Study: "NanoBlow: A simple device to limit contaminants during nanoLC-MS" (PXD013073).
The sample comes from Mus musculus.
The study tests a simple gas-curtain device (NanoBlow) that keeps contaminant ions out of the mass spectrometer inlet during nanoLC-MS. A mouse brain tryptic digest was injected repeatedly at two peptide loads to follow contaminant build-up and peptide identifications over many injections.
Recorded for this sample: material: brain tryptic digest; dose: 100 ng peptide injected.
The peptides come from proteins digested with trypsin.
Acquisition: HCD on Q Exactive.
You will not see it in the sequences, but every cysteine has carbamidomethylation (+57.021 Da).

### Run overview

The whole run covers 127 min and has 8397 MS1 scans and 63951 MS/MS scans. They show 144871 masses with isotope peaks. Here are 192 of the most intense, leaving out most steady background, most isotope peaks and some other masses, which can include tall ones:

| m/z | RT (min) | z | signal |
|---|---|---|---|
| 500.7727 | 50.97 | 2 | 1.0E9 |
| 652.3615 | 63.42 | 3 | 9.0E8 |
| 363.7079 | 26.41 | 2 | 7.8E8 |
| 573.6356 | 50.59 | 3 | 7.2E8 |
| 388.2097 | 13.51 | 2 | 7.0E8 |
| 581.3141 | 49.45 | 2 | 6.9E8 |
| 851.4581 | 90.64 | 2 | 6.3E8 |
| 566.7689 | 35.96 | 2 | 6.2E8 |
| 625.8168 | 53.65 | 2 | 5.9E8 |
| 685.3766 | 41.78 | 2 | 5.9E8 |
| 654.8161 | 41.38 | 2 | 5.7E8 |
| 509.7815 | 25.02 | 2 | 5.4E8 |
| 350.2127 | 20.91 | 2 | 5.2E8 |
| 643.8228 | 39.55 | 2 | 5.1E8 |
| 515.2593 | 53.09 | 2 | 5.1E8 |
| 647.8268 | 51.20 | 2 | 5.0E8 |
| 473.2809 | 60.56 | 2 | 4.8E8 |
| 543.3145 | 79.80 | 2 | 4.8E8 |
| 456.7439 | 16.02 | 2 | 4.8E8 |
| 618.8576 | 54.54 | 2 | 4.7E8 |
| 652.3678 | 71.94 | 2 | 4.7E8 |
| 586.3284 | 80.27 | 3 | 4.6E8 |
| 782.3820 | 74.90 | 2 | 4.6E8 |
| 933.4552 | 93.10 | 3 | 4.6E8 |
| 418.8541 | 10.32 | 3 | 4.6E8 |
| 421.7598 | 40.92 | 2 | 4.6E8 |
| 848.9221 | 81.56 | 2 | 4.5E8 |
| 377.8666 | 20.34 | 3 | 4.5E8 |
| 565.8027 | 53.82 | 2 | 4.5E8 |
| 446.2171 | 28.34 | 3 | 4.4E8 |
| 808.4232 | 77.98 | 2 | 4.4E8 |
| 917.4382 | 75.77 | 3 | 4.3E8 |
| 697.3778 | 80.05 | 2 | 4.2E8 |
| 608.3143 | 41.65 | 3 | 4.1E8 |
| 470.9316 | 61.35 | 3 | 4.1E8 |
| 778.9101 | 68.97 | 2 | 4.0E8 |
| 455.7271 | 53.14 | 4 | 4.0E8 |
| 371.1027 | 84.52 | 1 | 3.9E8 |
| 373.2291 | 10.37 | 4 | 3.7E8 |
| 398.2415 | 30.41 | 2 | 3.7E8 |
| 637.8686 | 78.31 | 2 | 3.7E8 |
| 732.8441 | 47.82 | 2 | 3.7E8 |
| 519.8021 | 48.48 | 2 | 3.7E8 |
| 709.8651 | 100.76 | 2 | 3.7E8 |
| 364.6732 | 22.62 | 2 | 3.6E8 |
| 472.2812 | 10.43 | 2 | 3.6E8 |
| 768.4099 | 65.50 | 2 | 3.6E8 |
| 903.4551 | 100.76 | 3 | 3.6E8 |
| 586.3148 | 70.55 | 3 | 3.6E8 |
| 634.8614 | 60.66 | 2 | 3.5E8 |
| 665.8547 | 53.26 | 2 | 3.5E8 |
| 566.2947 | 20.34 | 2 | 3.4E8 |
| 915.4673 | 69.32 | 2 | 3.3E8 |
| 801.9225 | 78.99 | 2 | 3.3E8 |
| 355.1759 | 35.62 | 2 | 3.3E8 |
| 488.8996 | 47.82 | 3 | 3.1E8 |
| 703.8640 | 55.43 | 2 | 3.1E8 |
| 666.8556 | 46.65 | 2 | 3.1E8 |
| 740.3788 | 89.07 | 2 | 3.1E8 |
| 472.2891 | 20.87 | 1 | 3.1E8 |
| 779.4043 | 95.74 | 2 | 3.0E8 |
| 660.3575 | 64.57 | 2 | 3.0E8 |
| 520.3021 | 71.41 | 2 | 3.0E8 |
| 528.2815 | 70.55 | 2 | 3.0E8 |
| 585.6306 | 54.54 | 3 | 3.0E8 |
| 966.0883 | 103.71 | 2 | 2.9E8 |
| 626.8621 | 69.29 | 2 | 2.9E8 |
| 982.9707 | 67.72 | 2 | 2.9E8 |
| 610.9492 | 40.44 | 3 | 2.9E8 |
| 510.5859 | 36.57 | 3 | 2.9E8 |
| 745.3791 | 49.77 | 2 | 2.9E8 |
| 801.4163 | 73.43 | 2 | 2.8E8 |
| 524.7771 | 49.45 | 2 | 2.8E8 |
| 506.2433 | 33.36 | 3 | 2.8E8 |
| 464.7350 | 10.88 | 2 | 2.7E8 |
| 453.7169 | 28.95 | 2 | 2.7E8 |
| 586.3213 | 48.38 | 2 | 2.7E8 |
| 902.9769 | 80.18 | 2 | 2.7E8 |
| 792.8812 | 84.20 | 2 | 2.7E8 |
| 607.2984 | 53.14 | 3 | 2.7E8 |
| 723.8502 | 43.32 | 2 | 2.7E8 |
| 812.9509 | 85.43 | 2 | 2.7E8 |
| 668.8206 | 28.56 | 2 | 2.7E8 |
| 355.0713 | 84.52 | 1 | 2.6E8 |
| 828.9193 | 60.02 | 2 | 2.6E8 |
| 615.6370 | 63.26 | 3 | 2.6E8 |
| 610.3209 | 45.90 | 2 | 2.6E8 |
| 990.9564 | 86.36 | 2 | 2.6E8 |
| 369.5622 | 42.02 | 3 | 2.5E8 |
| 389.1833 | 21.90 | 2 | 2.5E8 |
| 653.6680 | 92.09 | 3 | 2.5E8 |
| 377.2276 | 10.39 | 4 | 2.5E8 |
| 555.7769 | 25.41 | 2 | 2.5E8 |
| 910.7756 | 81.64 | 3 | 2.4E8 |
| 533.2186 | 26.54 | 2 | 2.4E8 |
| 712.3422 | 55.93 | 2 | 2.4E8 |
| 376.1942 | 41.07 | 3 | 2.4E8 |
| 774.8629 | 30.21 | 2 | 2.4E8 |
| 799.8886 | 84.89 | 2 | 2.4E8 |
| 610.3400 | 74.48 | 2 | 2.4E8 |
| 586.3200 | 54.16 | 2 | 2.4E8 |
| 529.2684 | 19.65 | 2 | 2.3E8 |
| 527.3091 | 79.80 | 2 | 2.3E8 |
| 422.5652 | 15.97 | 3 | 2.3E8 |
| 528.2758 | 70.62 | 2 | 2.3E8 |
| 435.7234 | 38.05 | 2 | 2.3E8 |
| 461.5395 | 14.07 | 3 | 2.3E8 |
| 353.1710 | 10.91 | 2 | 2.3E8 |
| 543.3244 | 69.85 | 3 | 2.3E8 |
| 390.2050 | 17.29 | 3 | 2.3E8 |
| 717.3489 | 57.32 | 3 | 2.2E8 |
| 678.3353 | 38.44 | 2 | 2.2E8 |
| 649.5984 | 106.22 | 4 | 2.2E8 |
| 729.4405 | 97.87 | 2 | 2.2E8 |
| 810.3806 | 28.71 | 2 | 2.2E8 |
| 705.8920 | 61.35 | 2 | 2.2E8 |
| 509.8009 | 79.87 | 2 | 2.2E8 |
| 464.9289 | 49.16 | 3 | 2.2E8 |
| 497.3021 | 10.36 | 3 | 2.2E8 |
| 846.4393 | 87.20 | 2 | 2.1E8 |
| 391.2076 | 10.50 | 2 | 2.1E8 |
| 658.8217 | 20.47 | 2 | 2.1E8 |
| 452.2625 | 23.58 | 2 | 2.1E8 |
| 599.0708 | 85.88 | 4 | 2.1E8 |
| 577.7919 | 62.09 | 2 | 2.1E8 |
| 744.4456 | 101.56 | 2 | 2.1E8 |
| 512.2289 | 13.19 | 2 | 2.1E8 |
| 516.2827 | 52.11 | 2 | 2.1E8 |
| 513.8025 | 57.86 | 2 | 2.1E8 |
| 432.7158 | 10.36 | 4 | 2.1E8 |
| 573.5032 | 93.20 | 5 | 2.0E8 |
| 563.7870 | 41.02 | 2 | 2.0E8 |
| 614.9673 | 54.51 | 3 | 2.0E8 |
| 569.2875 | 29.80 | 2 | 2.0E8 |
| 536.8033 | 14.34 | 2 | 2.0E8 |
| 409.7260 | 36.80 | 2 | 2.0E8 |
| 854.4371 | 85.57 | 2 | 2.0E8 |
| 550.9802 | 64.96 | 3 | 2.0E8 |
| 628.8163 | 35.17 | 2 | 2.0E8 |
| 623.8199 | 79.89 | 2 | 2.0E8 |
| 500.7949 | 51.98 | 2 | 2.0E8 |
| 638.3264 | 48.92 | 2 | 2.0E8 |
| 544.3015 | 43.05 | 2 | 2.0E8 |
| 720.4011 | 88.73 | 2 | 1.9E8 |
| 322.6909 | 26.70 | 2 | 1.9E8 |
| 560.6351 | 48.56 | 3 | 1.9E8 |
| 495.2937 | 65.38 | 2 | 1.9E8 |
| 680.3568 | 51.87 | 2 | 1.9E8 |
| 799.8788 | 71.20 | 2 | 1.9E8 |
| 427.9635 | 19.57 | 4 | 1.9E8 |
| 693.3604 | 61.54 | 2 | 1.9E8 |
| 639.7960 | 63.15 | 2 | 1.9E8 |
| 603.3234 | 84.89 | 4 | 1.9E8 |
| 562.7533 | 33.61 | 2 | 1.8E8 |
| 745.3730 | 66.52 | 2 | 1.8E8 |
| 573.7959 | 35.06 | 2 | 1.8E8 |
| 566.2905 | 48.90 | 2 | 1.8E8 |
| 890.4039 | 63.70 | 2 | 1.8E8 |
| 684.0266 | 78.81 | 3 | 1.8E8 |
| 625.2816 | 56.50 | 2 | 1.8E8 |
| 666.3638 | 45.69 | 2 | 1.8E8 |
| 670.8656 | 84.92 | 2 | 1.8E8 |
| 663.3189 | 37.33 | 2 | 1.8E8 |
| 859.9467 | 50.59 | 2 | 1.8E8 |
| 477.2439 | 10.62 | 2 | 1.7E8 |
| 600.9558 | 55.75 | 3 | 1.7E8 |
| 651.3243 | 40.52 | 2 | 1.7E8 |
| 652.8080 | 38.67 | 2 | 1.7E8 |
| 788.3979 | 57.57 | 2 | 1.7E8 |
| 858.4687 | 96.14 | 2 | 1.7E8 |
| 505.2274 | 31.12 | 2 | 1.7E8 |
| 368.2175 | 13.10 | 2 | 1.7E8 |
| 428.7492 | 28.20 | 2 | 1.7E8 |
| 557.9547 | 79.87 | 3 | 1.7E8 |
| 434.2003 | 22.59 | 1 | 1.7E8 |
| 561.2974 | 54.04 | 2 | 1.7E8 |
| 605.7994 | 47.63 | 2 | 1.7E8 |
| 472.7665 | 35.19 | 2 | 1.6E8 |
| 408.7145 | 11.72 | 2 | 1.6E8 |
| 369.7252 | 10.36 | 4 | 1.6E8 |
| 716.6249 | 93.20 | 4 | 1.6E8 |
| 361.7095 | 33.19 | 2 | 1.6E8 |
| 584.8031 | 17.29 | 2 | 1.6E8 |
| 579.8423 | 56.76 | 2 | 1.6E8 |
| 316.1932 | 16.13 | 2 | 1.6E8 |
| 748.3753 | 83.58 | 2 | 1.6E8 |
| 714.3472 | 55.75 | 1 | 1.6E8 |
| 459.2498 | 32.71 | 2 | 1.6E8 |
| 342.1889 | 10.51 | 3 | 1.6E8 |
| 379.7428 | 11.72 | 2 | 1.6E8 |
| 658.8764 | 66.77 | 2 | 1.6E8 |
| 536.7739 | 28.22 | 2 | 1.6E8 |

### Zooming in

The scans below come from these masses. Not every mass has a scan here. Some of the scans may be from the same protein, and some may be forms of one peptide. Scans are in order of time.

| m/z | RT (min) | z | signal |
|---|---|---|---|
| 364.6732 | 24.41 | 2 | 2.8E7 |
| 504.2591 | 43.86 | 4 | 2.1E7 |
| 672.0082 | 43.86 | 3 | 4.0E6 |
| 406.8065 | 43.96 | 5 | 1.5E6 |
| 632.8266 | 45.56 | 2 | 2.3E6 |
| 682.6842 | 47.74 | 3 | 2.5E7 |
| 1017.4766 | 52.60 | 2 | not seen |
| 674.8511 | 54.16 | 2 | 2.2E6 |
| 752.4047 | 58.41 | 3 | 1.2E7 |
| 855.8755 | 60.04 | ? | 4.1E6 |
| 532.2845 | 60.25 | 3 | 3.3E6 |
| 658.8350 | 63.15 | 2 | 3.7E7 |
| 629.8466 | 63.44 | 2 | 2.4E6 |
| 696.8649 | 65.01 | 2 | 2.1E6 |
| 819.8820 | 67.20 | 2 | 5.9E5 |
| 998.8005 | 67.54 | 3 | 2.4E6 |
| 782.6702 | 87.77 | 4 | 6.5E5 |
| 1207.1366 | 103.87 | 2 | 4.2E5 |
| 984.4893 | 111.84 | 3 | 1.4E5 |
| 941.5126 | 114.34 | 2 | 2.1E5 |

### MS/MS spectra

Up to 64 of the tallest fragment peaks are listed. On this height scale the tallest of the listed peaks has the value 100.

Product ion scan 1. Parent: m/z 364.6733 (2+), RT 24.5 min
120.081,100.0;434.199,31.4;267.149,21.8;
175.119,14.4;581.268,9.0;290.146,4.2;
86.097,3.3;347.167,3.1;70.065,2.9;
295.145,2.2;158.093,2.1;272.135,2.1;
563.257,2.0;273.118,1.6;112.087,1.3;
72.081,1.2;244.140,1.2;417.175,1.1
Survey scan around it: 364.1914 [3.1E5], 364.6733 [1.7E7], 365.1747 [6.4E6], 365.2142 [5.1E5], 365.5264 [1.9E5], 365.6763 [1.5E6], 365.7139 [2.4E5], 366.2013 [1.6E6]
Annotation:
R-NH3 immonium: 112.09
a2: 158.09
y1: 175.12
y5^2+: 272.14
b3: 273.12
b5: 417.18
Rank 1: QGSGSHR
Estimated confidence: 0.90

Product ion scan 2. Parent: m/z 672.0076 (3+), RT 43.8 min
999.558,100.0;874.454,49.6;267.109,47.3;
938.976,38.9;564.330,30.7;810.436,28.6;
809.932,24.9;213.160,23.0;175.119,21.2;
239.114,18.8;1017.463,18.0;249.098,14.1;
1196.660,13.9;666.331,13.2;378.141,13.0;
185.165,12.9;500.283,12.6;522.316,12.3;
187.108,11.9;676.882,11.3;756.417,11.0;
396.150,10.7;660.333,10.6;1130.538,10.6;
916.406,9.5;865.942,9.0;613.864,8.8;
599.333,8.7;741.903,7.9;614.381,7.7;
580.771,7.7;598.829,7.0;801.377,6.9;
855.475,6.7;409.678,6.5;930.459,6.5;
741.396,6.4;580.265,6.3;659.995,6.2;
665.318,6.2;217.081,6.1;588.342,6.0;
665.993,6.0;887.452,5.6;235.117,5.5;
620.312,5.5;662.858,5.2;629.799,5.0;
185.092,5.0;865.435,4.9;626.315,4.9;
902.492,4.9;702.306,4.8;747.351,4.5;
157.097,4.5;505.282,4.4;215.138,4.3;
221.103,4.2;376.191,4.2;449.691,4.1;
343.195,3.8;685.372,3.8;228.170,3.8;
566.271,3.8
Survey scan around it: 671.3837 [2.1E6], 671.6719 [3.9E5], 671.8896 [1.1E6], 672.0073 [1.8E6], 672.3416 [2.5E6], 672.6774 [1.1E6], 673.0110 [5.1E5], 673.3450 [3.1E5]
Annotation:
y1: 175.12
int PH: 235.12
a2: 239.11
b2-H2O: 249.10
b2: 267.11
y5^2+: 343.20
b3-H2O: 378.14
b3: 396.15
b6^2+: 409.68
b7-NH3^2+: 449.69
y4-NH3: 505.28
y4: 522.32
b9^2+: 580.27
b9^2+ iso1: 580.77
y10^2+: 598.83
y10^2+ iso1: 599.33
y15^3+: 626.32
b10^2+: 629.80
b11^2+: 665.32
p-H2O^3+: 665.99
p-NH3^3+: 666.33
y11^2+: 676.88
y5: 685.37
y12^2+: 741.40
y12^2+ iso1: 741.90
y6: 756.42
y13^2+: 809.93
y13^2+ iso1: 810.44
y7: 855.48
y14-H2O^2+: 865.44
y14-NH3^2+: 865.94
y14^2+: 874.45
y15-NH3^2+: 930.46
y15^2+: 938.98
y10: 1196.66
Rank 1: HEEHERPPFVAYPHLR
Estimated confidence: 0.99

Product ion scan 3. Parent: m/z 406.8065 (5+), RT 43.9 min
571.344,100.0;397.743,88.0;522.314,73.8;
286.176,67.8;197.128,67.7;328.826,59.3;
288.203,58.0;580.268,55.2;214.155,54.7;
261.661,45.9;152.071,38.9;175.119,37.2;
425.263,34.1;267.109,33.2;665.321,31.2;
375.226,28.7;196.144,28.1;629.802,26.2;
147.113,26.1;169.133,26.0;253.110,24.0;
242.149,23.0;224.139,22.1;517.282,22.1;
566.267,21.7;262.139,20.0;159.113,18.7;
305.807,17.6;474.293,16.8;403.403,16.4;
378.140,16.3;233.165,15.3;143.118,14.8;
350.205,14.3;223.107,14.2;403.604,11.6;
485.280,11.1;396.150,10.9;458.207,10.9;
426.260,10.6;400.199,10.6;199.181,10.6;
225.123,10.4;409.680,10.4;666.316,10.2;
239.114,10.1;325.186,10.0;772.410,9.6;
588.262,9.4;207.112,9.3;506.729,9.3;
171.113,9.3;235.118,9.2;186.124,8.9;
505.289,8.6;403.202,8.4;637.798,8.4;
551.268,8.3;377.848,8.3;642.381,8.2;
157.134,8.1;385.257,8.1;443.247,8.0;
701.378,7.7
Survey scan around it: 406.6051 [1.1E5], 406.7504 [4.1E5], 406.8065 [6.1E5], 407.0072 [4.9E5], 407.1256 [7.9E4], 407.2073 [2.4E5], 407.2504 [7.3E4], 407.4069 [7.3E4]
Annotation: no ion series assigned
Rank 1: unidentified

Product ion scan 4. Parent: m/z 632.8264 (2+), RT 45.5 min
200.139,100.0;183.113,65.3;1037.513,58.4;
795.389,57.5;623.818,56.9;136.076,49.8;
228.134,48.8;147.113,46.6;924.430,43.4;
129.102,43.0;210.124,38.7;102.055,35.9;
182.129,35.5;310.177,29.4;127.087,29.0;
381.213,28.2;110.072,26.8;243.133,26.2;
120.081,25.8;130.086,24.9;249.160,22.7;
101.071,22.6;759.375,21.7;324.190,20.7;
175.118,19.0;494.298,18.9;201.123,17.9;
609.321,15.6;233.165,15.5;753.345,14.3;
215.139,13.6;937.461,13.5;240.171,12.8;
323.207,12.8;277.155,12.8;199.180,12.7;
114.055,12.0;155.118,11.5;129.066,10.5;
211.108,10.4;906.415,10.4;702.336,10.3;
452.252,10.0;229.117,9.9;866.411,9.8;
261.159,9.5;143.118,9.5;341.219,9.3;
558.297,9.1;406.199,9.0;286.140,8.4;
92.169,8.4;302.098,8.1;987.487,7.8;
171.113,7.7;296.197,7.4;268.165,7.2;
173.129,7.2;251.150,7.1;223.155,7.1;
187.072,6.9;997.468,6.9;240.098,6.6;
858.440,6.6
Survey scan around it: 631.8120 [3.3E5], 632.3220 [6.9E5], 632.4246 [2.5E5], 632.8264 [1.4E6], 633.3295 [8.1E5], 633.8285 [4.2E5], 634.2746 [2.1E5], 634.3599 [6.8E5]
Annotation:
a1: 101.07
E immonium: 102.06
y1-H2O: 129.10
y1-NH3: 130.09
Y immonium: 136.08
y1: 147.11
int EG: 187.07
a2: 200.14
int DI-CO: 201.12
b2-H2O: 210.12
b2-NH3: 211.11
int LE-CO: 215.14
b2: 228.13
int DI: 229.12
int LE: 243.13
int GED: 302.10
y2: 310.18
b3-H2O: 323.21
b3-NH3: 324.19
b3: 341.22
y3: 381.21
b4-H2O: 452.25
y4: 494.30
y5: 609.32
p-H2O^2+: 623.82
b7-H2O: 753.35
y7: 795.39
y8-H2O: 906.42
y8: 924.43
b9-H2O: 937.46
y9: 1037.51
Rank 1: QVLEGEDIAYK
Estimated confidence: 0.99

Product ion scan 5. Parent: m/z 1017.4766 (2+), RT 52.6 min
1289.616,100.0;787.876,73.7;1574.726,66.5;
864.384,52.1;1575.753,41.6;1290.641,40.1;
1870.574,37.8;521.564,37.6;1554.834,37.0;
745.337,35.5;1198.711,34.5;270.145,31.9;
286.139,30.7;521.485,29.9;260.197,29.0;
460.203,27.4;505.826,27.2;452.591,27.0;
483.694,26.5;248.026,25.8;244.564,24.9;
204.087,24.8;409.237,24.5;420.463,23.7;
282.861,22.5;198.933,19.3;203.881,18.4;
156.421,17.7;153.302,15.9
Annotation:
y2: 260.20
b3-H2O: 270.15
int LGD: 286.14
b5: 460.20
b8: 745.34
y16^2+: 787.88
y9: 864.38
y13: 1289.62
y16: 1574.73
Rank 1: SSLGDPTSPSQLGCGAGSDLK
Estimated confidence: 0.60

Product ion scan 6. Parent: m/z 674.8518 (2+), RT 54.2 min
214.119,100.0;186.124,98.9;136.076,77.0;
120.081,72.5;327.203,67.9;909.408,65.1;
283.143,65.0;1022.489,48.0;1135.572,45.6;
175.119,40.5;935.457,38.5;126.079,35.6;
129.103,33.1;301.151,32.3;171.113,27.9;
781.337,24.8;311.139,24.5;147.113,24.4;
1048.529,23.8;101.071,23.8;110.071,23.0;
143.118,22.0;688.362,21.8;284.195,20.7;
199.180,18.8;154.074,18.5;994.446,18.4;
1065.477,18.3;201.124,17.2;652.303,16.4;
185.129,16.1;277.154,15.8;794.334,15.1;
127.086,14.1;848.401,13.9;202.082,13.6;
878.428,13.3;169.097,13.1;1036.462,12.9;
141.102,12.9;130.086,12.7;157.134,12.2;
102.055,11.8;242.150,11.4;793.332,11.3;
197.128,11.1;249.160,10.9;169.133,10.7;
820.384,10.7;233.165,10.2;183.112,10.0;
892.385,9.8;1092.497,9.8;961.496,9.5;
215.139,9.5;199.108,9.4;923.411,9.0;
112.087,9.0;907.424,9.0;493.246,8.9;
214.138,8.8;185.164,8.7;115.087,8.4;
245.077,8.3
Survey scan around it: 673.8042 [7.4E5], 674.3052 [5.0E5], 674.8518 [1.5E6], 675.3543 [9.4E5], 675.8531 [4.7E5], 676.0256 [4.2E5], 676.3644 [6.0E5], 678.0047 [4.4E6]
Annotation:
Q immonium: 101.07
E immonium: 102.06
R-NH3 immonium: 112.09
F immonium: 120.08
y1: 175.12
a2: 186.12
b2: 214.12
b3: 327.20
y5: 652.30
y7-NH3: 892.39
y7: 909.41
y8: 1022.49
y9: 1135.57
Rank 1: NVLIQESENFR
Estimated confidence: 0.99

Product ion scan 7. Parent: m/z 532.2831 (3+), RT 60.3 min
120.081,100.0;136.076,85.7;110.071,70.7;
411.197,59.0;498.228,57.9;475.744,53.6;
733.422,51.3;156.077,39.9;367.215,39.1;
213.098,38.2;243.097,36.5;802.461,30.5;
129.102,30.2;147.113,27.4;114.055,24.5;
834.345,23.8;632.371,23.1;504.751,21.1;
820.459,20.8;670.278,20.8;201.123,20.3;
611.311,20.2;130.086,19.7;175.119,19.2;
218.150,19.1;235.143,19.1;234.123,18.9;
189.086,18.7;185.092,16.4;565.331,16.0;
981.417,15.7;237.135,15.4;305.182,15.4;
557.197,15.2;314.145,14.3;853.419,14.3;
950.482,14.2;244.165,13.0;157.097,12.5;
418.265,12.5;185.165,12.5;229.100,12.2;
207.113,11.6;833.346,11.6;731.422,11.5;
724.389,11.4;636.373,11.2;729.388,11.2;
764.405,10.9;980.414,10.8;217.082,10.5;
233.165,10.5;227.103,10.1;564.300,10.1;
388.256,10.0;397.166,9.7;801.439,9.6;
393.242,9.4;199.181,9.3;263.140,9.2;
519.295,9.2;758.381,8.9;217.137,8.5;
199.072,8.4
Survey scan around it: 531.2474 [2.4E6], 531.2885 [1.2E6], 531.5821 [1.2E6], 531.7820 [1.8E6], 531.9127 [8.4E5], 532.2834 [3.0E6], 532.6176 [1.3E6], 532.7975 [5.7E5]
Annotation:
H immonium: 110.07
y1-H2O: 129.10
y1-NH3: 130.09
y1: 147.11
y2-NH3: 201.12
y2: 218.15
y4: 388.26
y5: 519.30
y13^2+: 729.39
Rank 1: HPDKDLEQLMGIAK
Estimated confidence: 0.90

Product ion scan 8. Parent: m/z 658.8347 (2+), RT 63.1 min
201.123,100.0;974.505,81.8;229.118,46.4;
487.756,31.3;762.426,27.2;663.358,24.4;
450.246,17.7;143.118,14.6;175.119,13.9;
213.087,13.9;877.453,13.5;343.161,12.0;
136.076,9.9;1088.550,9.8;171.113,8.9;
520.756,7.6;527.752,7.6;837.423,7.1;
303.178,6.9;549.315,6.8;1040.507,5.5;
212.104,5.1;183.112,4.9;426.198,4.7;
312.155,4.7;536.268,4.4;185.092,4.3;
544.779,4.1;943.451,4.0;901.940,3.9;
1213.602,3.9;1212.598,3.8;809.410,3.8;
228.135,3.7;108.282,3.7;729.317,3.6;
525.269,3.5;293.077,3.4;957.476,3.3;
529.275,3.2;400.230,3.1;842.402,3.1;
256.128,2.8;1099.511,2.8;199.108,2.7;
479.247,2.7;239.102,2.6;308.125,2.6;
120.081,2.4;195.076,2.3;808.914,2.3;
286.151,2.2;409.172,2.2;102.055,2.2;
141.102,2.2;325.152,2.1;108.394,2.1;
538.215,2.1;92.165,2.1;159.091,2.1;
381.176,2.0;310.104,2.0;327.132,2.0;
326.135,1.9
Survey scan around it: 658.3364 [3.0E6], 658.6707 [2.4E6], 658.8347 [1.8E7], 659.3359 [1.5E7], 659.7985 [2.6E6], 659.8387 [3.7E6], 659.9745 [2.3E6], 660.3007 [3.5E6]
Annotation:
F immonium: 120.08
y1: 175.12
int PD-CO: 185.09
a2: 201.12
int NP: 212.10
int PD: 213.09
int LN: 228.14
b2: 229.12
y2-NH3: 286.15
y2: 303.18
int PDV: 312.16
b3-H2O: 325.15
b3-NH3: 326.14
int NPD: 327.13
b3: 343.16
int NPDV: 426.20
y3: 450.25
y8-NH3^2+: 479.25
y8^2+: 487.76
int PDVNV: 525.27
y9-NH3^2+: 536.27
b5-NH3: 538.22
y9^2+: 544.78
y4: 549.32
y5: 663.36
y6: 762.43
y7: 877.45
y8-NH3: 957.48
y8: 974.51
y9: 1088.55
Rank 1: DLNPDVNVFQR
Estimated confidence: 0.99

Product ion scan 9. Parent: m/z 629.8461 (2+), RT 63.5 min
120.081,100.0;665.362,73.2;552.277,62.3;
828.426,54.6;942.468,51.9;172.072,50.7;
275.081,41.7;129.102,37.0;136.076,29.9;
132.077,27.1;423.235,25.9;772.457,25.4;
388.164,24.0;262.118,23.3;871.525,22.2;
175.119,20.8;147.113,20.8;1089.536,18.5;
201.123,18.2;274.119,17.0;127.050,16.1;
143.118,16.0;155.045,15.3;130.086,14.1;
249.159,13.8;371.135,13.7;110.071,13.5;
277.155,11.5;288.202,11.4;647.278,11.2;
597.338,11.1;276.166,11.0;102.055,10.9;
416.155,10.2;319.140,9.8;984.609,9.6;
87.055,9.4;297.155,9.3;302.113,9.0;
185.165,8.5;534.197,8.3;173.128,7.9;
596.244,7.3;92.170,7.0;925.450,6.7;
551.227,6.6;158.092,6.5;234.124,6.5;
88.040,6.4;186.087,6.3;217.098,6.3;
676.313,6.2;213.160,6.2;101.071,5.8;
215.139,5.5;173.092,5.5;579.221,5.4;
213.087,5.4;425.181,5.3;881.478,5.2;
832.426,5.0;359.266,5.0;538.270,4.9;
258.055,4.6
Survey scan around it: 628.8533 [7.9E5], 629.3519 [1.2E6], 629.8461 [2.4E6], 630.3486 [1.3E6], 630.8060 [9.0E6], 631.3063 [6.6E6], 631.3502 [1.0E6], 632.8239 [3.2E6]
Annotation:
a1: 87.06
E immonium: 102.06
y1-H2O: 129.10
y1-NH3: 130.09
y1: 147.11
b2-NH3: 258.06
b2: 275.08
y3: 359.27
b3-NH3: 371.14
b3: 388.16
y7: 772.46
y8: 871.53
y9: 984.61
Rank 1: NCLVGENLLVK
Estimated confidence: 0.99
Probable second peptide in the scan: GNFNYIEFTR (2+, m/z 630.80): b2 172.07, y1 175.12, y2 276.17, b3 319.14, y3 423.24, y4 552.28, b5 596.24, y5 665.36, y6 828.43, y7 942.47, y8 1089.54

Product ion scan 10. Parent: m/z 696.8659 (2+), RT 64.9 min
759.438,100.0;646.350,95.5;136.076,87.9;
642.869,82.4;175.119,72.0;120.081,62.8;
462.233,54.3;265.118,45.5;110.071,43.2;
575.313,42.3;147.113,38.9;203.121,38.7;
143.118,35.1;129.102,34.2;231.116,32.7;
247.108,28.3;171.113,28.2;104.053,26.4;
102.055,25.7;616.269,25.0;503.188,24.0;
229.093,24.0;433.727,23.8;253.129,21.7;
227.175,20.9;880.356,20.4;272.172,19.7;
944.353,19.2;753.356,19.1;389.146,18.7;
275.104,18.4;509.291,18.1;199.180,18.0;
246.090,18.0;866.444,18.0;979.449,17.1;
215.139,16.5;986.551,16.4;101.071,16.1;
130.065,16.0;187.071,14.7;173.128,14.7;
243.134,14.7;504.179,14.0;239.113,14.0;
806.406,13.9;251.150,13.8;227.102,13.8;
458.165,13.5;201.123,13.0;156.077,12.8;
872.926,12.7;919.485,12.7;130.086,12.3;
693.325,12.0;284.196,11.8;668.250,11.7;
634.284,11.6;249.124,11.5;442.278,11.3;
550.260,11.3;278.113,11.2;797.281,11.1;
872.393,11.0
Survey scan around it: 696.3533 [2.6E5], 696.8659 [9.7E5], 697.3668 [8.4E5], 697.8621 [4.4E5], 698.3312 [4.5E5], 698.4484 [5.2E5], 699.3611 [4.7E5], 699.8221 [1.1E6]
Annotation:
a1: 102.06
Y immonium: 136.08
y1: 175.12
a2: 265.12
b2-H2O: 275.10
b3-H2O: 389.15
y4: 462.23
b4-H2O: 503.19
b4-NH3: 504.18
y5: 575.31
b5-H2O: 616.27
b5: 634.28
y6: 646.35
y7: 759.44
y9: 986.55
Rank 1: EYNNLLALGTER
Estimated confidence: 0.99

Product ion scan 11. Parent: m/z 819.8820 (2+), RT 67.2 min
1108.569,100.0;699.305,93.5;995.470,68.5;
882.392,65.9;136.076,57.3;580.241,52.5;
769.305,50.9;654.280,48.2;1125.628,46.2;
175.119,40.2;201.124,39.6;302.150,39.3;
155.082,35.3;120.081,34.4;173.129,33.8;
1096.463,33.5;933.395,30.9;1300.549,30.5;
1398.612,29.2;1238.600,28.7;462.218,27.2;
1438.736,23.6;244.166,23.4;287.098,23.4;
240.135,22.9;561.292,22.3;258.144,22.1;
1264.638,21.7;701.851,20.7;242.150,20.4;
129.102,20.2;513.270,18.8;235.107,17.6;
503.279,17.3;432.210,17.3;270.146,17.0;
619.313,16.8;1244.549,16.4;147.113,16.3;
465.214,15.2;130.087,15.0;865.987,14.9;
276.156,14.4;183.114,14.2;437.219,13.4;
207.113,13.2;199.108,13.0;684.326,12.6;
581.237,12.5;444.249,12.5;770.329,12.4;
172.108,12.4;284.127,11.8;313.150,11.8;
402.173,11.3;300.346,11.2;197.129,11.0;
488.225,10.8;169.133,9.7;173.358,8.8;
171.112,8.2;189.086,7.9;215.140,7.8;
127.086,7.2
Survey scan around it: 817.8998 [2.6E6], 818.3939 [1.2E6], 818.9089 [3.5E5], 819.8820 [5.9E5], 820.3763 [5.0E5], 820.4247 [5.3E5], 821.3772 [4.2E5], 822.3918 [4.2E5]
Annotation:
F immonium: 120.08
y1-H2O: 129.10
y1-NH3: 130.09
Y immonium: 136.08
y1: 147.11
b3: 242.15
y2-H2O: 258.14
y2: 276.16
int PGF: 302.15
y4: 462.22
int PGFY: 465.21
y5: 561.29
int PGFYD: 580.24
y12^2+: 699.31
y8: 933.40
y9: 1096.46
y11: 1300.55
Rank 1: AGLPGFYDPCVGEEK
Estimated confidence: 0.99

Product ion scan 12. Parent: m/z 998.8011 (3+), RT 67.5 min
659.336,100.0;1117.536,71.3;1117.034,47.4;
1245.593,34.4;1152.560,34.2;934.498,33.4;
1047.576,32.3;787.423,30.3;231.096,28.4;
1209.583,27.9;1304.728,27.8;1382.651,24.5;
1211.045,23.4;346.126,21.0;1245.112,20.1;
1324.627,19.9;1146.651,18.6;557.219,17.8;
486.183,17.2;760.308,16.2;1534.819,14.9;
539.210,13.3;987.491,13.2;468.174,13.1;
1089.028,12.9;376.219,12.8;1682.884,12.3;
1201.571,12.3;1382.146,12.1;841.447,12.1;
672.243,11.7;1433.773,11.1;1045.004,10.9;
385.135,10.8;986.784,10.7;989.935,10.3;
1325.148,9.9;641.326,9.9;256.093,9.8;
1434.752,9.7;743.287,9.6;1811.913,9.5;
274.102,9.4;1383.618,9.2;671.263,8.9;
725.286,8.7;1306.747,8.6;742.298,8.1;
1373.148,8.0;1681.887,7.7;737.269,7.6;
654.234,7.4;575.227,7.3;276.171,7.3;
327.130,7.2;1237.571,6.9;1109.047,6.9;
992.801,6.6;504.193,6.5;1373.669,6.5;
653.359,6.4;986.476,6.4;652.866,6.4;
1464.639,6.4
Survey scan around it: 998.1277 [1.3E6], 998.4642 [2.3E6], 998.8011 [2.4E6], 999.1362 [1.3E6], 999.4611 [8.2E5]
Annotation:
b2: 231.10
int SEG-H2O: 256.09
int SEG: 274.10
b3: 346.13
y3: 376.22
b4-H2O: 385.14
y6-H2O: 641.33
y12^2+: 652.87
y6: 659.34
y7: 787.42
y8: 934.50
p-H2O^3+: 992.80
y10: 1146.65
b24^2+: 1245.59
y12: 1304.73
y25^2+: 1325.15
y26-H2O^2+: 1373.67
y26^2+: 1382.65
y13: 1433.77
Rank 1: TEDGSAKAGSDYEYSEGTLVFKPGETQK
Estimated confidence: 0.90

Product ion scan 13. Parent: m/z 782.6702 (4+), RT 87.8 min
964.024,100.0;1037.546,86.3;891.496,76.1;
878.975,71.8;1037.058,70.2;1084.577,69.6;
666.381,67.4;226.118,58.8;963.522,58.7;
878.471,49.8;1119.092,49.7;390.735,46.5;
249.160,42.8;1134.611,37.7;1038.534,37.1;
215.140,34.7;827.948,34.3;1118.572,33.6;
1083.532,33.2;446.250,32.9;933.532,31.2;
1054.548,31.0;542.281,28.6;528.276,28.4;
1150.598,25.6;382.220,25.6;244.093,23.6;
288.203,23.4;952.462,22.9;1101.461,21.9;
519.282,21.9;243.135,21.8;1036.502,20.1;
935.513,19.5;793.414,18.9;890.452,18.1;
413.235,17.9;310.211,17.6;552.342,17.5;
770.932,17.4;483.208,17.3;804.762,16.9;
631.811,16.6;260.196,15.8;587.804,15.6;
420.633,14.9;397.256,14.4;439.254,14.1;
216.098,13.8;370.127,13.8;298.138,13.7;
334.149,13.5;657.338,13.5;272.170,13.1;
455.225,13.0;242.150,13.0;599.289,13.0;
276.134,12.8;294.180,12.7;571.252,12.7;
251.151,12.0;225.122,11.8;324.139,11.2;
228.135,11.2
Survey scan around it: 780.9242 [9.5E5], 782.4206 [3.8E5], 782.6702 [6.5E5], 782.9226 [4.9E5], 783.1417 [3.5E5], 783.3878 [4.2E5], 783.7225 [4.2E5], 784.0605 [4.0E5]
Annotation:
y2: 260.20
b3: 310.21
y3: 397.26
int PVIE: 439.25
b5: 552.34
b6: 666.38
y13^2+: 770.93
y14^2+: 827.95
y15^2+: 878.47
y15^2+ iso1: 878.98
b8: 891.50
y17^2+: 963.52
y17^2+ iso1: 964.02
y18^2+: 1037.06
b9: 1054.55
y9: 1084.58
b20-H2O^2+: 1119.09
Rank 1: IPVIENPQYFGITNSQLKPDTFVQHIK via the M+1 peak
Estimated confidence: 0.30
Alternatives: IPVIENPQYFGITN[Deamidated]SQLKPDTFVQHIK [0.30]

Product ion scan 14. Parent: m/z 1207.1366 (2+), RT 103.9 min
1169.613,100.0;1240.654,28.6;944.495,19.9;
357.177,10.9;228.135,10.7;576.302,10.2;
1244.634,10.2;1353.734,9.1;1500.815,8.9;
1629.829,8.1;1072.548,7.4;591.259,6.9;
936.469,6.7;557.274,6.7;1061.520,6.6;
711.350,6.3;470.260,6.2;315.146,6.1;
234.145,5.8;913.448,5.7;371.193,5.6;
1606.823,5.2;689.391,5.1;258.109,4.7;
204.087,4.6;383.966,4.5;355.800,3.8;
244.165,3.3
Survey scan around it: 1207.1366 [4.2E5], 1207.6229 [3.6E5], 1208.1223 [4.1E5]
Annotation:
b2: 228.14
y2: 234.15
int QE: 258.11
int WQ: 315.15
b3: 357.18
int QEI: 371.19
b4: 470.26
int QEIW: 557.27
y5: 576.30
int WQEF: 591.26
y6: 689.39
b7: 913.45
y9: 944.50
y11: 1072.55
y12: 1169.61
y13: 1240.65
b10: 1244.63
y14: 1353.73
y15: 1500.82
y16: 1629.83
Rank 1: VQEIWQEFLAPGAPSAINLDSK
Estimated confidence: 0.99

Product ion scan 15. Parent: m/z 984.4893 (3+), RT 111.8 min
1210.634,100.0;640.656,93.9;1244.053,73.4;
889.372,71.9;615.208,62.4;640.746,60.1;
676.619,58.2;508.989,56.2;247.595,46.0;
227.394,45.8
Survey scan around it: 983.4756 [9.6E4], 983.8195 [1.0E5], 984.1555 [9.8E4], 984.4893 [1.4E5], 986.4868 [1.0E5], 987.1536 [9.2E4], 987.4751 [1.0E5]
Annotation:
y21^2+: 1210.63
Rank 1: WDNNYGDGISPMAWIGSVDILRRWK via the M+2 peak
Estimated confidence: 0.25
Alternatives: WDNN[Deamidated]YGDGISPMAWIGSVDILRRWK via the M+1 peak [0.25]; WDN[Deamidated]NYGDGISPMAWIGSVDILRRWK via the M+1 peak [0.05]

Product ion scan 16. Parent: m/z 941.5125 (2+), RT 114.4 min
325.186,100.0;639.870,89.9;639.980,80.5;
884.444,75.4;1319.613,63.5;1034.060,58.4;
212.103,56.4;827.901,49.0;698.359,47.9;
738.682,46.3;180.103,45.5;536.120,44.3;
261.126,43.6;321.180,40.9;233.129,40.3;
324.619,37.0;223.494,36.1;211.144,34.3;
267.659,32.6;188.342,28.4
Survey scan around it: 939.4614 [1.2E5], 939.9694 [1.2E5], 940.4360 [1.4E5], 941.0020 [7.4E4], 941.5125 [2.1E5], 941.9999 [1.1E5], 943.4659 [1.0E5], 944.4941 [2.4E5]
Annotation: no ion series assigned
Rank 1: no confident match

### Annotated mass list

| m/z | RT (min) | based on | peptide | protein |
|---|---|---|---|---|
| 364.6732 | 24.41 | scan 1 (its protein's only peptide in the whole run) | QGSGSHR | Efcab14 (rests on one peptide) |
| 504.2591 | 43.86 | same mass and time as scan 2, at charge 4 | HEEHERPPFVAYPHLR | Cox6a1 |
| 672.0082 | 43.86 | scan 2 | HEEHERPPFVAYPHLR | Cox6a1 |
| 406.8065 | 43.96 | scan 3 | unknown | - |
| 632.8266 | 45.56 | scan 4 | QVLEGEDIAYK | Lmnb2 |
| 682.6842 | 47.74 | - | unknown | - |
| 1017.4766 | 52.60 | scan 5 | SSLGDPTSPSQLGCGAGSDLK (uncertain) | Mindy2, if the peptide is right |
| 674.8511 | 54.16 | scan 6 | NVLIQESENFR | Ppfia2 |
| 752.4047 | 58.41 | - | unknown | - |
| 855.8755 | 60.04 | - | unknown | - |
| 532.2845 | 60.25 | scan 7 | HPDKDLEQLMGIAK | Slc8a2 |
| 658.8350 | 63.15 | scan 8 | DLNPDVNVFQR | Atp6v0a1 |
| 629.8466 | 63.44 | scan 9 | NCLVGENLLVK | Ntrk2 |
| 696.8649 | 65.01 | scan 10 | EYNNLLALGTER | Ppfia2 |
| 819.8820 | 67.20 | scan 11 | AGLPGFYDPCVGEEK | Dnajc11 |
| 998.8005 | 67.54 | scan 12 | TEDGSAKAGSDYEYSEGTLVFKPGETQK | Slc8a2 |
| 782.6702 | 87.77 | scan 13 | IPVIENPQYFGITNSQLKPDTFVQHIK via the M+1 peak (only a guess) | Ntrk2, if the peptide is right |
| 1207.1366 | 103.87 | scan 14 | VQEIWQEFLAPGAPSAINLDSK | Rgs7 |
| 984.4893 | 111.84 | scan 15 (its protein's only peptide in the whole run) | WDNNYGDGISPMAWIGSVDILRRWK via the M+2 peak (only a guess) | Tgm2, if the peptide is right (rests on one peptide) |
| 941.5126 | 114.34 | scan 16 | unknown | - |

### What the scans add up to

- Scans 6 and 10: 2 peptides of Liprin-alpha-2 (Ppfia2, Q8BSS9). These scans cover residues 495-505 and 1170-1181 of its 1257 residues.
- Scans 7 and 12: 2 peptides of Sodium/calcium exchanger 2 (Slc8a2, Q8K596). These scans cover residues 326-339 and 433-460 of its 921 residues.